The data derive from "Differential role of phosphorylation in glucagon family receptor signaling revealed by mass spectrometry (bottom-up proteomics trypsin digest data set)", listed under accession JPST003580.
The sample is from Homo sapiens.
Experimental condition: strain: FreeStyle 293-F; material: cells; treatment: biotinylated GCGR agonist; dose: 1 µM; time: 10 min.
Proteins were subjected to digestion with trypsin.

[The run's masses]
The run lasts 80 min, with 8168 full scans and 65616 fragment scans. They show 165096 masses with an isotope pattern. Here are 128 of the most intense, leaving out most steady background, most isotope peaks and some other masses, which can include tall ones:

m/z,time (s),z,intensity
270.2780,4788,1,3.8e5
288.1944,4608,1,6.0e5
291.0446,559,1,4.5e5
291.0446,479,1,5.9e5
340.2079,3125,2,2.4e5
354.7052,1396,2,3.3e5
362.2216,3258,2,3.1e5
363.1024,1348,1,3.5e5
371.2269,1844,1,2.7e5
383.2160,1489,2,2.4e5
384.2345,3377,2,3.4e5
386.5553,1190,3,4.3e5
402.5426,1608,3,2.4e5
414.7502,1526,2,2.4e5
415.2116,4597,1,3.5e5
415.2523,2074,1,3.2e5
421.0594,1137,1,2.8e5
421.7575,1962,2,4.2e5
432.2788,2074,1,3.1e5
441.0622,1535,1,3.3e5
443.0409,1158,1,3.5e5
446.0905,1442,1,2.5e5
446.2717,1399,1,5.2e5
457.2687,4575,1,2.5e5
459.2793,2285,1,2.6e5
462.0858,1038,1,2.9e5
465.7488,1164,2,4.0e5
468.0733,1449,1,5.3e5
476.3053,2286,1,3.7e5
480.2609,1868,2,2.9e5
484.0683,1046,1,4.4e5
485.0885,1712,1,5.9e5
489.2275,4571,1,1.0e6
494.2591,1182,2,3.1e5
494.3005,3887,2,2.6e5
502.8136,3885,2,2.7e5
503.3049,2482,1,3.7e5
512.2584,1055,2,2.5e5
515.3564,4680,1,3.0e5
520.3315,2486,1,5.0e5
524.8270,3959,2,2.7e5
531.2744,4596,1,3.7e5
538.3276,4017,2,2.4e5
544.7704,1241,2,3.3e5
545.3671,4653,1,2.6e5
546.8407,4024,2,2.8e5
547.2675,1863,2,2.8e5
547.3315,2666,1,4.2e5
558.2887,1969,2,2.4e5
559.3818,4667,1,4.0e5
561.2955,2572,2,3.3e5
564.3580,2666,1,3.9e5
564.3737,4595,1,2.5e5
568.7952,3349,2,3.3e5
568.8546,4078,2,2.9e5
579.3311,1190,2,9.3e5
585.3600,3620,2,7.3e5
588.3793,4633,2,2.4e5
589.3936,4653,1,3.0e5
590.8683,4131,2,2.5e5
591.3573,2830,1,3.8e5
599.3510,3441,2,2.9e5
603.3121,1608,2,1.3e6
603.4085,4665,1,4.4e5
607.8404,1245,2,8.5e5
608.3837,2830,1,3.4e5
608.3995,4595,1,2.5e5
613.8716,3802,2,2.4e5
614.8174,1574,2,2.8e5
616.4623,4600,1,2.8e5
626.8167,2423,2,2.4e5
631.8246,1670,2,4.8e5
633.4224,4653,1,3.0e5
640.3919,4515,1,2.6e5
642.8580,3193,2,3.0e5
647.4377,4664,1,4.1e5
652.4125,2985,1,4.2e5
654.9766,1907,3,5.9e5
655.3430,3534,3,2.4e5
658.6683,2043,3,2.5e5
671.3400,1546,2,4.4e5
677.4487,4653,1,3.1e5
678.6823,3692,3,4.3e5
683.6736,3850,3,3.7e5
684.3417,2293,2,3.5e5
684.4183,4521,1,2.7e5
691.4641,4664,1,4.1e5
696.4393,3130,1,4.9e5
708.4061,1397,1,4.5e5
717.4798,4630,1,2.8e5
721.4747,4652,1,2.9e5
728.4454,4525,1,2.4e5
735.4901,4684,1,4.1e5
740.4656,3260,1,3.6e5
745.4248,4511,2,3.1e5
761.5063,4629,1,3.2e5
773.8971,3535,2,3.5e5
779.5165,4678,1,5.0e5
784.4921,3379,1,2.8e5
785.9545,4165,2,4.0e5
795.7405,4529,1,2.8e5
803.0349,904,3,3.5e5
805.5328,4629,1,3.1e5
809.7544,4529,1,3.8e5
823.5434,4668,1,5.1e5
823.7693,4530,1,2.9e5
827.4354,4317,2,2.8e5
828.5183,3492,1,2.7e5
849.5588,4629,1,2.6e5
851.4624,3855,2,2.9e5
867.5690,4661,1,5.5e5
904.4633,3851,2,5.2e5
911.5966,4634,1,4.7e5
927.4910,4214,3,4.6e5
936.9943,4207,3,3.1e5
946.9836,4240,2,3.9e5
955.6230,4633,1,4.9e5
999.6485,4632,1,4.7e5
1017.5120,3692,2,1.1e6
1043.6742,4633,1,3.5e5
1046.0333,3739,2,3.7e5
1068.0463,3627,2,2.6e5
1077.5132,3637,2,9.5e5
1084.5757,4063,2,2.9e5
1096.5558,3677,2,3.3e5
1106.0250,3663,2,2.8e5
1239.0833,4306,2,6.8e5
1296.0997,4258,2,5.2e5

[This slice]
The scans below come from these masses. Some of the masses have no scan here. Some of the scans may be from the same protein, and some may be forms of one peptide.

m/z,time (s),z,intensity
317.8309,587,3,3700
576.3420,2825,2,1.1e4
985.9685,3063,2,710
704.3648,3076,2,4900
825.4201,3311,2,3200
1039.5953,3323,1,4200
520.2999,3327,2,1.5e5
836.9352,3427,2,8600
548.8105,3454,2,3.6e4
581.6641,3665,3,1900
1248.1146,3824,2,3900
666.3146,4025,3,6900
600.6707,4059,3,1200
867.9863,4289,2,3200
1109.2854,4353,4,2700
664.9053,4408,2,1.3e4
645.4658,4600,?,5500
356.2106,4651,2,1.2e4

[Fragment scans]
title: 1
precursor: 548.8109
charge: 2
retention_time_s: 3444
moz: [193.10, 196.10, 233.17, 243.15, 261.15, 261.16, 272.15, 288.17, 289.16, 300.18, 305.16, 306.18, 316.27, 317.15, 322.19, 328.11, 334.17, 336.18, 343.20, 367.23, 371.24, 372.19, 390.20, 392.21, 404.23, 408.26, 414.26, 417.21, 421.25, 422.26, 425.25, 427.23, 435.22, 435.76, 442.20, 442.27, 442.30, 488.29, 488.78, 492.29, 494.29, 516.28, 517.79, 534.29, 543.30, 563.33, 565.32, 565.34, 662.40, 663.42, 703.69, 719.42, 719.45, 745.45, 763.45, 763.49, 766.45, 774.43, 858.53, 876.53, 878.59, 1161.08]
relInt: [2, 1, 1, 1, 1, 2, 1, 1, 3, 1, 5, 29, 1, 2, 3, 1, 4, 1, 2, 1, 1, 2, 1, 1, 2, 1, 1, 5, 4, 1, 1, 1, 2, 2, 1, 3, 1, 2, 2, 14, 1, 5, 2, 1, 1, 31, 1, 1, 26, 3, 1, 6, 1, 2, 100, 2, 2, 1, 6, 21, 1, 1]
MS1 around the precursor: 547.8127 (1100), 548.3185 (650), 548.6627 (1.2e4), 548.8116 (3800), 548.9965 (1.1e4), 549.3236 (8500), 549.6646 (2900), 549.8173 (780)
Peptide: [+57.0215]-YLTVAAVFR
Probability correct: 0.85
Ion assignments: 305.16 = y2-17 | 306.18 = a2 | 322.19 = y2 | 334.17 = b2 | 343.20 = int. TVAA | 404.23 = y3-17 | 417.21 = b3-18 | 421.25 = y3 | 435.22 = b3 | 492.29 = y4 | 516.28 = b4-18 | 534.29 = b4 | 563.33 = y5 | 662.40 = y6 | 745.45 = y7-18 | 763.45 = y7 | 858.53 = y8-18 | 876.53 = y8

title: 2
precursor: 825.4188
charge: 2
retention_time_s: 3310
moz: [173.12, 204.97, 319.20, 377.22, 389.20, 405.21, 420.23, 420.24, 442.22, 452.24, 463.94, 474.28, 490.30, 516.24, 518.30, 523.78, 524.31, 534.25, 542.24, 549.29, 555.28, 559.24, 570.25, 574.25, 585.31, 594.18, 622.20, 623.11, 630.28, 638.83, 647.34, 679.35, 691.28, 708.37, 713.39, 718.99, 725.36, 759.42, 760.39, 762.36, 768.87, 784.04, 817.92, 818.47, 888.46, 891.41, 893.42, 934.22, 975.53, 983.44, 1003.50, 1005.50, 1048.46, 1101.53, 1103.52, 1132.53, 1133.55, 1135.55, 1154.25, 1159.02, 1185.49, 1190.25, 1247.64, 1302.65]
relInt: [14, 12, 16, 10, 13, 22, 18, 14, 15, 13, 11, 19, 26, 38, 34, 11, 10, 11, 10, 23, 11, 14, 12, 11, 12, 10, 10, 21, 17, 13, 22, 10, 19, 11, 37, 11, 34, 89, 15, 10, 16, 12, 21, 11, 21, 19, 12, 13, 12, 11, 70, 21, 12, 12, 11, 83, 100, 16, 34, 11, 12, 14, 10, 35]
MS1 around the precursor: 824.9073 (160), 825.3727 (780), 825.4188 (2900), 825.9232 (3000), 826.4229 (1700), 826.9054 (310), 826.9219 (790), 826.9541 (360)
Peptide: LSFGLEDEPLETATK
Probability correct: 0.99
Ion assignments: 319.20 = y3 | 377.22 = a4 | 405.21 = b4 | 420.24 = y4 | 490.30 = a5 | 518.30 = b5 | 549.29 = y5 | 647.34 = b6 | 725.36 = y13^2+ | 759.42 = y7 | 762.36 = b7 | 768.87 = y14^2+ | 888.46 = y8 | 891.41 = b8 | 1003.50 = y9 | 1101.53 = b10 | 1132.53 = y10 | 1302.65 = y12

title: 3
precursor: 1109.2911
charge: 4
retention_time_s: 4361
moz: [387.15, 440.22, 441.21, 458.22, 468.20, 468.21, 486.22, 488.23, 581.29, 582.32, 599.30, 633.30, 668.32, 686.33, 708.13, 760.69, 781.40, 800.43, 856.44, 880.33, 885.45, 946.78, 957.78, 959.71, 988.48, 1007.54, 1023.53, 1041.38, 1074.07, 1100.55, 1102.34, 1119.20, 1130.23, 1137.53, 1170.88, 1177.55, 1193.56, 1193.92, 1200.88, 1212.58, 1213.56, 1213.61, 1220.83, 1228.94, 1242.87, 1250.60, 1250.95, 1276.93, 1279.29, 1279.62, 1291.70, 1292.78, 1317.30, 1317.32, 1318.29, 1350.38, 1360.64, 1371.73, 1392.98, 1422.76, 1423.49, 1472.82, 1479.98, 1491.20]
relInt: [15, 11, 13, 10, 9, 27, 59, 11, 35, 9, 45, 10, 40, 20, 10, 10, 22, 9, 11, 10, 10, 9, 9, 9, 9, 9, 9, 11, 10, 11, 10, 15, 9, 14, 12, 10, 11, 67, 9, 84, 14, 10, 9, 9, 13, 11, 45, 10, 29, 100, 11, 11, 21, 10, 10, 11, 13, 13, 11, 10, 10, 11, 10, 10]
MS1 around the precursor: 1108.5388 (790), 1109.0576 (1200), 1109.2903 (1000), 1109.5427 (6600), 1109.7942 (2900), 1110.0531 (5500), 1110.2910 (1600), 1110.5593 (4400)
Peptide: EEQVISLGPQVAEGENVFGVC[+57.0215]H[+57.0215]IFASFNDTFVHVTDLSGK
Probability correct: 0.15
Not ruled out: EEQVISLGPQVAEGENVFGVC[+57.0215]HIFASFNDTFVH[+57.0215]VTDLSGK (confidence 0.15)
Ion assignments (first sequence): 387.15 = b3 | 440.22 = y12^3+ | 468.20 = int. C[+57.0215]H[+57.0215]I | 468.21 = b4-18 | 486.22 = b4 | 581.29 = b5-18 | 599.30 = b5 | 668.32 = b6-18 | 686.33 = b6 | 781.40 = b7-18 | 856.44 = b8 | 1193.56 = y32^3+ | 1212.58 = y33^3+ | 1279.29 = y35^3+ | 1279.62 = y35^3+ isotope

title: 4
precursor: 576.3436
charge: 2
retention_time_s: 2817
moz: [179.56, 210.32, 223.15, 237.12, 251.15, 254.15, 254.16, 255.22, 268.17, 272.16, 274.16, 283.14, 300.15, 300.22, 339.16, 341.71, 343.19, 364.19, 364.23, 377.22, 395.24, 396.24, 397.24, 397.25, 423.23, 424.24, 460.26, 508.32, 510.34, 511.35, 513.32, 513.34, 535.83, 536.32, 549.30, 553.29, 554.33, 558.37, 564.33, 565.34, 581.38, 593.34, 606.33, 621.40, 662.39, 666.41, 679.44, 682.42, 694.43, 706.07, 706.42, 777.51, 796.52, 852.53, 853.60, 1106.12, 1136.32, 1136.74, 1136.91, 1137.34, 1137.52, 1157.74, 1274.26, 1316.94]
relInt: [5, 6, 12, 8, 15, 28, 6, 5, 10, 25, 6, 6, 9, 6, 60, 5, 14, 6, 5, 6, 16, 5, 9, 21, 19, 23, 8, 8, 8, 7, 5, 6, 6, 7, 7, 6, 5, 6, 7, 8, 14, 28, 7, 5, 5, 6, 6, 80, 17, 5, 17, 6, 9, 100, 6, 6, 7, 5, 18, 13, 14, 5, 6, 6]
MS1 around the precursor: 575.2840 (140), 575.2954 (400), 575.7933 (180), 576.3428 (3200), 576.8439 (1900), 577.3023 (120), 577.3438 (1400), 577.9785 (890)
Peptide: [+57.0215]-ELGITALHIK
Probability correct: 0.50
Not ruled out: E[+57.0215]LGITALHIK (confidence 0.10)
Ion assignments (first sequence): 251.15 = int. LH | 272.16 = a2 | 300.15 = b2 | 339.16 = b3-18 | 341.71 = y6^2+ | 343.19 = int. GITA | 397.25 = y3 | 423.23 = int. TALH | 510.34 = y4 | 553.29 = b5-18 | 581.38 = y5 | 682.42 = y6 | 777.51 = y7-18 | 852.53 = y8

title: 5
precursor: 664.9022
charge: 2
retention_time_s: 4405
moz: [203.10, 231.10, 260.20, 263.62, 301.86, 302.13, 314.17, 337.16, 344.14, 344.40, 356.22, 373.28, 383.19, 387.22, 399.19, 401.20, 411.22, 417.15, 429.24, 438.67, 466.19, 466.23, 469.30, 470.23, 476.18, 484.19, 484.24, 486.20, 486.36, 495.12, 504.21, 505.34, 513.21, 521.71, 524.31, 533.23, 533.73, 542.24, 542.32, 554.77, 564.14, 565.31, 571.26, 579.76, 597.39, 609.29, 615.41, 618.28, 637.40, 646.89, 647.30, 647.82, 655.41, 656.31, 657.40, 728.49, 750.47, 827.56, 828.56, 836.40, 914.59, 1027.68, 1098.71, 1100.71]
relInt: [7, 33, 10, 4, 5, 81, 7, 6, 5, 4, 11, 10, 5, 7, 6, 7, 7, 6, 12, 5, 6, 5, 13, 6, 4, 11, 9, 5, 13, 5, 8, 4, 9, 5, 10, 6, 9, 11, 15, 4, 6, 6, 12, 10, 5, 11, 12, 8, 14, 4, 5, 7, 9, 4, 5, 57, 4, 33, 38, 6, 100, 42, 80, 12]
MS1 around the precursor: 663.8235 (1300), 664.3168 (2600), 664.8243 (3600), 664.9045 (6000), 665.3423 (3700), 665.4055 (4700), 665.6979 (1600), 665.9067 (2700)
Peptide: TEALSVIELLLK
Probability correct: 0.99
Ion assignments: 203.10 = a2 | 231.10 = b2 | 260.20 = y2 | 302.13 = b3 | 356.22 = int. IEL | 373.28 = y3 | 401.20 = int. EALS | 484.24 = b5-18 | 486.36 = y4 | 505.34 = y9-18^2+ | 597.39 = y5-18 | 615.41 = y5 | 728.49 = y6 | 827.56 = y7 | 914.59 = y8 | 1027.68 = y9 | 1098.71 = y10

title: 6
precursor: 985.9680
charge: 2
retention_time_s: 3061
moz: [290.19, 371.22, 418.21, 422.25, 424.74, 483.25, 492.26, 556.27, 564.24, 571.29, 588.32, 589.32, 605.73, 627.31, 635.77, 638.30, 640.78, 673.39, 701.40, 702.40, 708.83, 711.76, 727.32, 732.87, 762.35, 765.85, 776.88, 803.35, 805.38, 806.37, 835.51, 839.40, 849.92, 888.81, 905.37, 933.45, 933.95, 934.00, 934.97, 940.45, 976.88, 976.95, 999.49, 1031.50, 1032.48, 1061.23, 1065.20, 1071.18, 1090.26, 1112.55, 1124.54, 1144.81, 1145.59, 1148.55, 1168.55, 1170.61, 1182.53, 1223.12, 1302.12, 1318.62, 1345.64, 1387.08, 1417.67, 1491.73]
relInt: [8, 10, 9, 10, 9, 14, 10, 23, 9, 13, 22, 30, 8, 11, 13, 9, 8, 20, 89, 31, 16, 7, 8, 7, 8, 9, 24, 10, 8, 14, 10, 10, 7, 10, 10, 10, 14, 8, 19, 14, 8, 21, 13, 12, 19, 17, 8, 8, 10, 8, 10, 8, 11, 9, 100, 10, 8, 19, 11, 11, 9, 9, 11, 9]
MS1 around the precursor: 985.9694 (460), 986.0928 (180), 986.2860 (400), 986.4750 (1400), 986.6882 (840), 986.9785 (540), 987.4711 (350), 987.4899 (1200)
Peptide: [+57.0215]-VIGDNPWTPEQLEQC[+57.0215]K
Probability correct: 0.40
Ion assignments: 556.27 = b5 | 564.24 = y4 | 805.38 = y6 | 839.40 = b7 | 940.45 = b8 | 976.95 = prec-18^2+ | 1031.50 = y8 | 1148.55 = b10-18 | 1318.62 = y10

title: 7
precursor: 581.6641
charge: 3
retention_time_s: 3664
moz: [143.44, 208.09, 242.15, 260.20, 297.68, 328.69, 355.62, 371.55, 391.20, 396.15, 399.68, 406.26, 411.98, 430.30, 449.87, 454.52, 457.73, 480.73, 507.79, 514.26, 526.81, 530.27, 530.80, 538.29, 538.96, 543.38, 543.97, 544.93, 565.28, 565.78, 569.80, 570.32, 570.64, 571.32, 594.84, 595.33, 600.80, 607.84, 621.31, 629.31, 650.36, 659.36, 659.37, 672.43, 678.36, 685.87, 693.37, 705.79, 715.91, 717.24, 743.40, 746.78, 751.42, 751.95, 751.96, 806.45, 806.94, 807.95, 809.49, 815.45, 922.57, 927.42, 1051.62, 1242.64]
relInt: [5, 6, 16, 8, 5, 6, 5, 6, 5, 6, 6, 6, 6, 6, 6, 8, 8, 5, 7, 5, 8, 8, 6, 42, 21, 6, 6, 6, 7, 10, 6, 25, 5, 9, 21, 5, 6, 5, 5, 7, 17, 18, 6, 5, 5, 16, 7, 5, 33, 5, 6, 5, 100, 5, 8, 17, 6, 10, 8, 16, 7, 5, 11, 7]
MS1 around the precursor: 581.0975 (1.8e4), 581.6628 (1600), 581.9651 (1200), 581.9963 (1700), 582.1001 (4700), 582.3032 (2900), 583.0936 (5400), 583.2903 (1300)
Peptide: LQAIEHELHELGLLK
Probability correct: 0.99
Ion assignments: 242.15 = b2 | 260.20 = y2 | 396.15 = int. EHE | 430.30 = y4 | 538.29 = b5-17 | 543.38 = y5 | 543.97 = y14^3+ | 594.84 = y10^2+ | 600.80 = b10^2+ | 650.36 = y11-18^2+ | 659.36 = y11^2+ | 672.43 = y6 | 685.87 = b12^2+ | 715.91 = y12^2+ | 751.42 = y13^2+ | 806.45 = y14-18^2+ | 806.94 = y14-17^2+ | 809.49 = y7 | 815.45 = y14^2+ | 922.57 = y8 | 1051.62 = y9

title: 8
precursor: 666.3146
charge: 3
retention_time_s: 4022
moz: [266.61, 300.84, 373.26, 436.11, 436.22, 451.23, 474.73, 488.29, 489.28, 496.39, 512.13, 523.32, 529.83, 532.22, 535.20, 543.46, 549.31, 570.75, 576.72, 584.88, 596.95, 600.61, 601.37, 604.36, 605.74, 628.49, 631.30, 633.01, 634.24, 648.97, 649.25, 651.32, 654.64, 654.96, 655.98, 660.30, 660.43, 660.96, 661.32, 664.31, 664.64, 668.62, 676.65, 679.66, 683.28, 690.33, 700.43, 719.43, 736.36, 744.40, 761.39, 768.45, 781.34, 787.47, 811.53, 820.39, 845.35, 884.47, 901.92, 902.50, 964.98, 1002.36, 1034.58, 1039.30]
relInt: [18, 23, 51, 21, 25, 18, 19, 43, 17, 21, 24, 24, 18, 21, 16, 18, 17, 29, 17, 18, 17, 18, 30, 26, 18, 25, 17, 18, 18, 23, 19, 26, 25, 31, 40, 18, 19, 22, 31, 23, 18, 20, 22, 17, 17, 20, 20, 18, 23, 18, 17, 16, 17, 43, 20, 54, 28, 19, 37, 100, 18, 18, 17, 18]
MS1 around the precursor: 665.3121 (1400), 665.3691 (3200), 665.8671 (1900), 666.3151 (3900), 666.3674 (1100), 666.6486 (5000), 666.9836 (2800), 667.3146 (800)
Peptide: GHYTEGAELVDSVLDVVR with a calcium ion in place of two protons (+37.947 Da); the site is not settled
Probability correct: 0.40
Ion assignments: 373.26 = y3 | 488.29 = y4 | 601.37 = y5 | 605.74 = b11^2+ | 649.25 = b12^2+ | 660.30 = prec-18^3+ | 700.43 = y6 | 787.47 = y7 | 820.39 = y15^2+ | 845.35 = b8 | 901.92 = y16^2+

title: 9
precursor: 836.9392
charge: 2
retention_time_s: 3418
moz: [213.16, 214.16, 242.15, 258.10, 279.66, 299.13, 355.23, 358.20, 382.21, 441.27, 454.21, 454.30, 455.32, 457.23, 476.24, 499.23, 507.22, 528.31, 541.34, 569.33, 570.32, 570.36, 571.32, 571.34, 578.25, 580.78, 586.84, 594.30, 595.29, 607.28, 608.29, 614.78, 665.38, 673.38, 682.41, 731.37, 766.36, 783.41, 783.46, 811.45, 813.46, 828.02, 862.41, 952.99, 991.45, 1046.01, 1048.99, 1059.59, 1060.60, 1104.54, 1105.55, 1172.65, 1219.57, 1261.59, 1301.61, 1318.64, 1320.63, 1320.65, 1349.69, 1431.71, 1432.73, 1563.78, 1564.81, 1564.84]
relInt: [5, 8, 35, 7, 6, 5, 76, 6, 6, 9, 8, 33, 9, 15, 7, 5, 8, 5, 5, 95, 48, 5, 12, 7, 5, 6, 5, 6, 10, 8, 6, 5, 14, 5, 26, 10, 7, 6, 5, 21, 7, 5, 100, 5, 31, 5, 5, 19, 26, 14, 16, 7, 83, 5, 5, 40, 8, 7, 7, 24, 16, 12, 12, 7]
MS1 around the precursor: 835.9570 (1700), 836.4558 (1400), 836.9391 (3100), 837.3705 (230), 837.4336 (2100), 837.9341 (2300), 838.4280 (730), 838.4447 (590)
Peptide: [+57.0215]-AILVDLEPGTMDSVR
Probability correct: 0.75
Ion assignments: 213.16 = int. LV | 214.16 = a2 | 242.15 = b2 | 355.23 = b3 | 454.30 = b4 | 476.24 = y4 | 569.33 = b5 | 607.28 = y5 | 682.41 = b6 | 783.46 = a7 | 811.45 = b7 | 862.41 = y8 | 991.45 = y9 | 1104.54 = y10 | 1105.55 = y10 isotope | 1219.57 = y11 | 1301.61 = y12-17 | 1318.64 = y12 | 1431.71 = y13

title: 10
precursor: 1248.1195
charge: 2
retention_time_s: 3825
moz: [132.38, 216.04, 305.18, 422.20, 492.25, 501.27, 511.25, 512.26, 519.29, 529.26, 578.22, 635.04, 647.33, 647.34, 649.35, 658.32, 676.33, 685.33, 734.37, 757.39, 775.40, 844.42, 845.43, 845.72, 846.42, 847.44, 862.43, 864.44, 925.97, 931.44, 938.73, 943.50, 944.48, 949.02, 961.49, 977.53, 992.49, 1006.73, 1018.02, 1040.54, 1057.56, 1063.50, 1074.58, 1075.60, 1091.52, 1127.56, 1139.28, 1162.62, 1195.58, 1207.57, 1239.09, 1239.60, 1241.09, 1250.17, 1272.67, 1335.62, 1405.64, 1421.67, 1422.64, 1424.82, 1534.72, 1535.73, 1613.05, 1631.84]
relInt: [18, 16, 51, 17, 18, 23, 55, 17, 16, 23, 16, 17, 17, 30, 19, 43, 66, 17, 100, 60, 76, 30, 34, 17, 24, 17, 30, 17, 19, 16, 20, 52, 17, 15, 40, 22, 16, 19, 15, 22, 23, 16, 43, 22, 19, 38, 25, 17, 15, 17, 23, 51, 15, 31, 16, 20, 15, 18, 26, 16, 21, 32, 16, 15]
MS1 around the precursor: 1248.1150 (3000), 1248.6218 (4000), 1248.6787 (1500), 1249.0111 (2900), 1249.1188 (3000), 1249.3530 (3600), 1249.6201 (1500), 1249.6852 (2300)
Peptide: EIQSAFVSVLSENDELSQDVASK
Probability correct: 0.99
Ion assignments: 305.18 = y3 | 501.27 = y5-18 | 511.25 = b5-18 | 519.29 = y5 | 529.26 = b5 | 647.34 = y6 | 658.32 = b6-18 | 676.33 = b6 | 734.37 = y7 | 757.39 = b7-18 | 775.40 = b7 | 844.42 = b8-18 | 847.44 = y8 | 862.43 = b8 | 943.50 = b9-18 | 944.48 = b9-17 | 961.49 = b9 | 1057.56 = b10-17 | 1074.58 = b10 | 1091.52 = y10 | 1239.09 = prec-18^2+ | 1239.60 = prec-17^2+ | 1272.67 = b12-18 | 1421.67 = y13 | 1534.72 = y14 | 1535.73 = y14 isotope

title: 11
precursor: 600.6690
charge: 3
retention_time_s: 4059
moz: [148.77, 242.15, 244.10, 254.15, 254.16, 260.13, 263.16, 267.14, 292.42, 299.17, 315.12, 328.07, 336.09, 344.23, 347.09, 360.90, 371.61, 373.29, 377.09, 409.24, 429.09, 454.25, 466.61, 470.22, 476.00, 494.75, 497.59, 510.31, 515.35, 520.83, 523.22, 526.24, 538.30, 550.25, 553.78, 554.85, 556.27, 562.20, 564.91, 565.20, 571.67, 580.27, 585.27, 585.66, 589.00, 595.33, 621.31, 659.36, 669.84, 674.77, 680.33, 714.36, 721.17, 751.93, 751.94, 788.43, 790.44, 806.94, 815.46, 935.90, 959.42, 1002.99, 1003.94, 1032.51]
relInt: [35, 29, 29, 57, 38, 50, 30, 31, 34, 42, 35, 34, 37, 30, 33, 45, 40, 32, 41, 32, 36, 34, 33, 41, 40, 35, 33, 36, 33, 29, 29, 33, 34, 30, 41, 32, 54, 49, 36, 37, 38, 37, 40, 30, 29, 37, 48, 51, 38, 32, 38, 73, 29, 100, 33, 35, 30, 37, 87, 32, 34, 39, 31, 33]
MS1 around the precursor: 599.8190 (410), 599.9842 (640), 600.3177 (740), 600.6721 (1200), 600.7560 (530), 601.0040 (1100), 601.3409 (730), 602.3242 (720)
Peptide: none found

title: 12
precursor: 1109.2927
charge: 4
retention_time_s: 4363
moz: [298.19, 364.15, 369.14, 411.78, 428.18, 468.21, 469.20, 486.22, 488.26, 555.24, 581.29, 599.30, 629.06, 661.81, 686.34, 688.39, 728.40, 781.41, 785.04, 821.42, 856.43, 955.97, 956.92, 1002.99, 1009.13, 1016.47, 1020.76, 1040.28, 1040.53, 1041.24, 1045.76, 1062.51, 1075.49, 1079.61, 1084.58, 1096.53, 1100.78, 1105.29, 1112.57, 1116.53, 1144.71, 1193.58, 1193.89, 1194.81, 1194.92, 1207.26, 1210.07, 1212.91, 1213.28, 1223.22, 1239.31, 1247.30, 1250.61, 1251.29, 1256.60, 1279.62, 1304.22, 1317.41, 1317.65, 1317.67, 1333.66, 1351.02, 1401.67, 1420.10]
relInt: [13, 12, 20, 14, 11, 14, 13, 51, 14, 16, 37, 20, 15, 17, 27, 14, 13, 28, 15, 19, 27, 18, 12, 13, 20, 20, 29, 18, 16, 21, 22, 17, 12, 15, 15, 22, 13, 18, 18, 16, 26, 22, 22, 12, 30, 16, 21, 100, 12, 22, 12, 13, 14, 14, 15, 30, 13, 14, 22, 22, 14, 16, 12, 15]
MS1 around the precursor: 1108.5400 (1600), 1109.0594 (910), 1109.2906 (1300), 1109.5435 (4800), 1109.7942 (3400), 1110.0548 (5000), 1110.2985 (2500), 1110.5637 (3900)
Peptide: EEQVISLGPQVAEGENVFGVC[+57.0215]HIFASFNDTFVH[+57.0215]VTDLSGK
Probability correct: 0.15
Not ruled out: EEQVISLGPQVAEGENVFGVC[+57.0215]H[+57.0215]IFASFNDTFVHVTDLSGK (confidence 0.10)
Ion assignments (first sequence): 369.14 = b3-18 | 468.21 = b4-18 | 469.20 = b4-17 | 486.22 = b4 | 581.29 = b5-18 | 599.30 = b5 | 686.34 = b6 | 781.41 = b7-18 | 856.43 = b8 | 1096.53 = y19^2+ | 1193.58 = y32^3+

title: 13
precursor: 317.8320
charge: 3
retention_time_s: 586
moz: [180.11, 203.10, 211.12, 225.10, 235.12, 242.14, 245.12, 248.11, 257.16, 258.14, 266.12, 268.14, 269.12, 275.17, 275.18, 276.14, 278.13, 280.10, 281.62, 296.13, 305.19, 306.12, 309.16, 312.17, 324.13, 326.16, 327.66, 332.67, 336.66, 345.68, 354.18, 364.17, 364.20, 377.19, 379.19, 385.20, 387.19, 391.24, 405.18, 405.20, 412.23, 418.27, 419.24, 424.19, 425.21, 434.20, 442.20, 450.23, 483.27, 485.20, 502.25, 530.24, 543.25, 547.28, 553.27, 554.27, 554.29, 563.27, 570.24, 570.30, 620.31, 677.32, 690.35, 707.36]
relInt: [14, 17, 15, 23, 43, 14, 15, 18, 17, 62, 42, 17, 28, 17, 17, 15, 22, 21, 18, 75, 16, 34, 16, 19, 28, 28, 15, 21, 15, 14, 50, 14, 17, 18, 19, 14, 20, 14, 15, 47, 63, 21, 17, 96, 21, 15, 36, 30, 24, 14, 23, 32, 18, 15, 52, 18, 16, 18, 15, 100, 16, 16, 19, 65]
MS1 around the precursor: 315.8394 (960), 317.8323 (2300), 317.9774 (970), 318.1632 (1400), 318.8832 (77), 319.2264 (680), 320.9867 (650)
Peptide: FPHSAHQK
Probability correct: 0.99
Ion assignments: 235.12 = b4^2+ | 242.14 = y4^2+ | 257.16 = y2-18 | 258.14 = y2-17 | 275.17 = y2 | 354.18 = y6^2+ | 364.17 = b3-18 | 412.23 = y3 | 483.27 = y4 | 553.27 = y5-17 | 570.30 = y5 | 677.32 = b6 | 707.36 = y6

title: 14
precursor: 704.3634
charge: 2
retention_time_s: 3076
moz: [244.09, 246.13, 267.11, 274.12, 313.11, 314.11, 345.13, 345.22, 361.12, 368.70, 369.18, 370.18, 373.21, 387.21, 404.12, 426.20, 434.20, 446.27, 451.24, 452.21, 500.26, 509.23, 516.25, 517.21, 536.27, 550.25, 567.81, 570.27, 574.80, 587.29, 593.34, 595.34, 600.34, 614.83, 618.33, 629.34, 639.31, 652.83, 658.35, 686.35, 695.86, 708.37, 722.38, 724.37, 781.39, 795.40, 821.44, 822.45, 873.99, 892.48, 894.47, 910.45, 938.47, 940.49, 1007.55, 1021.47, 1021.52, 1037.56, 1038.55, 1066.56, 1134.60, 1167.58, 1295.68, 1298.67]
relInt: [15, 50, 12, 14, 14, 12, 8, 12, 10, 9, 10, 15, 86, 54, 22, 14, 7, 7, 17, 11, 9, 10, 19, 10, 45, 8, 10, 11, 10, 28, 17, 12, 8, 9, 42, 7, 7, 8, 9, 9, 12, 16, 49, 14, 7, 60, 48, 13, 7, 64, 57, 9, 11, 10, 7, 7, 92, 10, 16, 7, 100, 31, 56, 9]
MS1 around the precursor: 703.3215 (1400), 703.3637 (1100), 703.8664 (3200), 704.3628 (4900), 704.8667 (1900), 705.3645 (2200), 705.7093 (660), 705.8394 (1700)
Peptide: C[+57.0215]LLEAVSVYPEK
Probability correct: 0.99
Ion assignments: 246.13 = a2 | 274.12 = b2 | 373.21 = y3 | 387.21 = b3 | 516.25 = b4 | 536.27 = y4 | 567.81 = y10^2+ | 587.29 = b5 | 686.35 = b6 | 695.86 = prec-17^2+ | 722.38 = y6 | 821.44 = y7 | 892.48 = y8 | 1021.52 = y9 | 1134.60 = y10

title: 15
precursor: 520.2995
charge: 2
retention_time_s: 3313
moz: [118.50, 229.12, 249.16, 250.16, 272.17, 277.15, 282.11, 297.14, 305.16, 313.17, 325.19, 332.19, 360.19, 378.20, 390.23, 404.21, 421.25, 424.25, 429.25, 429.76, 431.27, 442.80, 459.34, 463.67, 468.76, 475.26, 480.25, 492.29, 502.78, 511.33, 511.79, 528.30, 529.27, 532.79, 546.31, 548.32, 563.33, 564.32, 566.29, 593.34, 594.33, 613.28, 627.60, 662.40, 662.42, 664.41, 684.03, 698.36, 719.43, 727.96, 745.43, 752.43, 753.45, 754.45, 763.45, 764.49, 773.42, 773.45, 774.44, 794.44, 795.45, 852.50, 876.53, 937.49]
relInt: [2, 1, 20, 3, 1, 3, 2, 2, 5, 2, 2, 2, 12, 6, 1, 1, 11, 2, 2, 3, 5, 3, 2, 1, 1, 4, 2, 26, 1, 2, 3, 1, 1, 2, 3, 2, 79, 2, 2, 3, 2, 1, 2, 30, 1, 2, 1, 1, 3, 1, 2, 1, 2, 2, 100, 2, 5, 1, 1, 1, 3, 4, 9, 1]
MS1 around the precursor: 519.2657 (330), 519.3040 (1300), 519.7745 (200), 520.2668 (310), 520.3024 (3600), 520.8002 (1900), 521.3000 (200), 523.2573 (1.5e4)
Relative to scan 1, the neutral mass is about 57.02 Da lighter. The peaks in common include that scan's y3, y4, y5, y6, y7 and y8. Shifted by that mass: scan 1's b2 to 277.15, b3 to 378.20.
Peptide: YLTVAAVFR
Probability correct: 0.99
Ion assignments: 249.16 = a2 | 277.15 = b2 | 305.16 = y2-17 | 360.19 = b3-18 | 378.20 = b3 | 421.25 = y3 | 429.76 = y8-18^2+ | 475.26 = y4-17 | 492.29 = y4 | 511.79 = prec-17^2+ | 546.31 = y5-17 | 548.32 = b5 | 563.33 = y5 | 662.40 = y6 | 745.43 = y7-18 | 763.45 = y7 | 876.53 = y8

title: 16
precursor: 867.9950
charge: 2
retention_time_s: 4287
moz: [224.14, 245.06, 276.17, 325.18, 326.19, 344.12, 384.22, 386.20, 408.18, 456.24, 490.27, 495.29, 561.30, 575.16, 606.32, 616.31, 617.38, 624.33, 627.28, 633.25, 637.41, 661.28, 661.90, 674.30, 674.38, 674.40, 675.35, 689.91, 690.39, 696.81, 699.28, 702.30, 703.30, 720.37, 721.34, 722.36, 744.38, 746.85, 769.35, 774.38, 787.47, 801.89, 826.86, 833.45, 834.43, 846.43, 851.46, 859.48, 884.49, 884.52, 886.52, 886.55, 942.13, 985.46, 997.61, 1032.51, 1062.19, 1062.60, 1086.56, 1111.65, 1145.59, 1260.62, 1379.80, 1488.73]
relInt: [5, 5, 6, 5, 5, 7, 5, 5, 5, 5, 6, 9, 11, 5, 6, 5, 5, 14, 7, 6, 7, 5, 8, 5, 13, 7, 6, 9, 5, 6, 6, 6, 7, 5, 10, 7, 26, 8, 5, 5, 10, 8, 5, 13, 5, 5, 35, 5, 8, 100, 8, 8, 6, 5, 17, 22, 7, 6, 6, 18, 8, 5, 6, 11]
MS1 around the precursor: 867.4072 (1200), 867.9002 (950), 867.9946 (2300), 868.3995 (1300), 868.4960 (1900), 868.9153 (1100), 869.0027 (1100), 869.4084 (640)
Peptide: EGGLGPLNIPLLADVTR
Probability correct: 0.99
Ion assignments: 276.17 = y2 | 325.18 = int. PLN | 490.27 = y4 | 561.30 = y5 | 606.32 = b7-18 | 624.33 = b7 | 674.38 = y6 | 689.91 = y13^2+ | 720.37 = b8-18 | 721.34 = b8-17 | 787.47 = y7 | 833.45 = b9-18 | 834.43 = b9-17 | 851.46 = b9 | 859.48 = prec-17^2+ | 884.52 = y8 | 997.61 = y9 | 1111.65 = y10

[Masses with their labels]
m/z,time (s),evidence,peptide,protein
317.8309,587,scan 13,FPHSAHQK,RPL14
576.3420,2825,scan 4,[+57.0215]-ELGITALHIK (uncertain),"RPS14, if the peptide is right"
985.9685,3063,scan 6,[+57.0215]-VIGDNPWTPEQLEQC[+57.0215]K (only a guess),"ECPAS, if the peptide is right"
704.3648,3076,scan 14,C[+57.0215]LLEAVSVYPEK,ECPAS
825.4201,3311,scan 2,LSFGLEDEPLETATK,ERLIN2
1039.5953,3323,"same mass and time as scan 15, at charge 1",YLTVAAVFR,TUBB (or a close relative)
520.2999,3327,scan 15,YLTVAAVFR,TUBB (or a close relative)
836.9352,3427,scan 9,[+57.0215]-AILVDLEPGTMDSVR (uncertain),"TUBB (or a close relative), if the peptide is right"
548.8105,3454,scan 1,[+57.0215]-YLTVAAVFR,TUBB (or a close relative)
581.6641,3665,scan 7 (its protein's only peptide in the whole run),LQAIEHELHELGLLK,QPCT (rests on one peptide)
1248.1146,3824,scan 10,EIQSAFVSVLSENDELSQDVASK,ECPAS
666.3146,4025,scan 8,GHYTEGAELVDSVLDVVR with a calcium ion in place of two protons (+37.947 Da); the site is not settled (only a guess),"TUBB (or a close relative), if the peptide is right"
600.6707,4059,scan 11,unlabelled,-
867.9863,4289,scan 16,EGGLGPLNIPLLADVTR,PRDX2
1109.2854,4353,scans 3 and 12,EEQVISLGPQVAEGENVFGVC[+57.0215]H[+57.0215]IFASFNDTFVHVTDLSGK (only a guess),"RPS14, if the peptide is right"
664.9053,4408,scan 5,TEALSVIELLLK,ECPAS
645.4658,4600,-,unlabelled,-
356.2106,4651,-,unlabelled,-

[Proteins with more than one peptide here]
- Scans 5, 10 and 14: 3 peptides of Proteasome adapter and scaffold protein ECM29 (ECPAS, Q5VYK3). These scans cover residues 675-686, 985-1007 and 1785-1796 of its 1845 residues. Scan 6 may belong here too.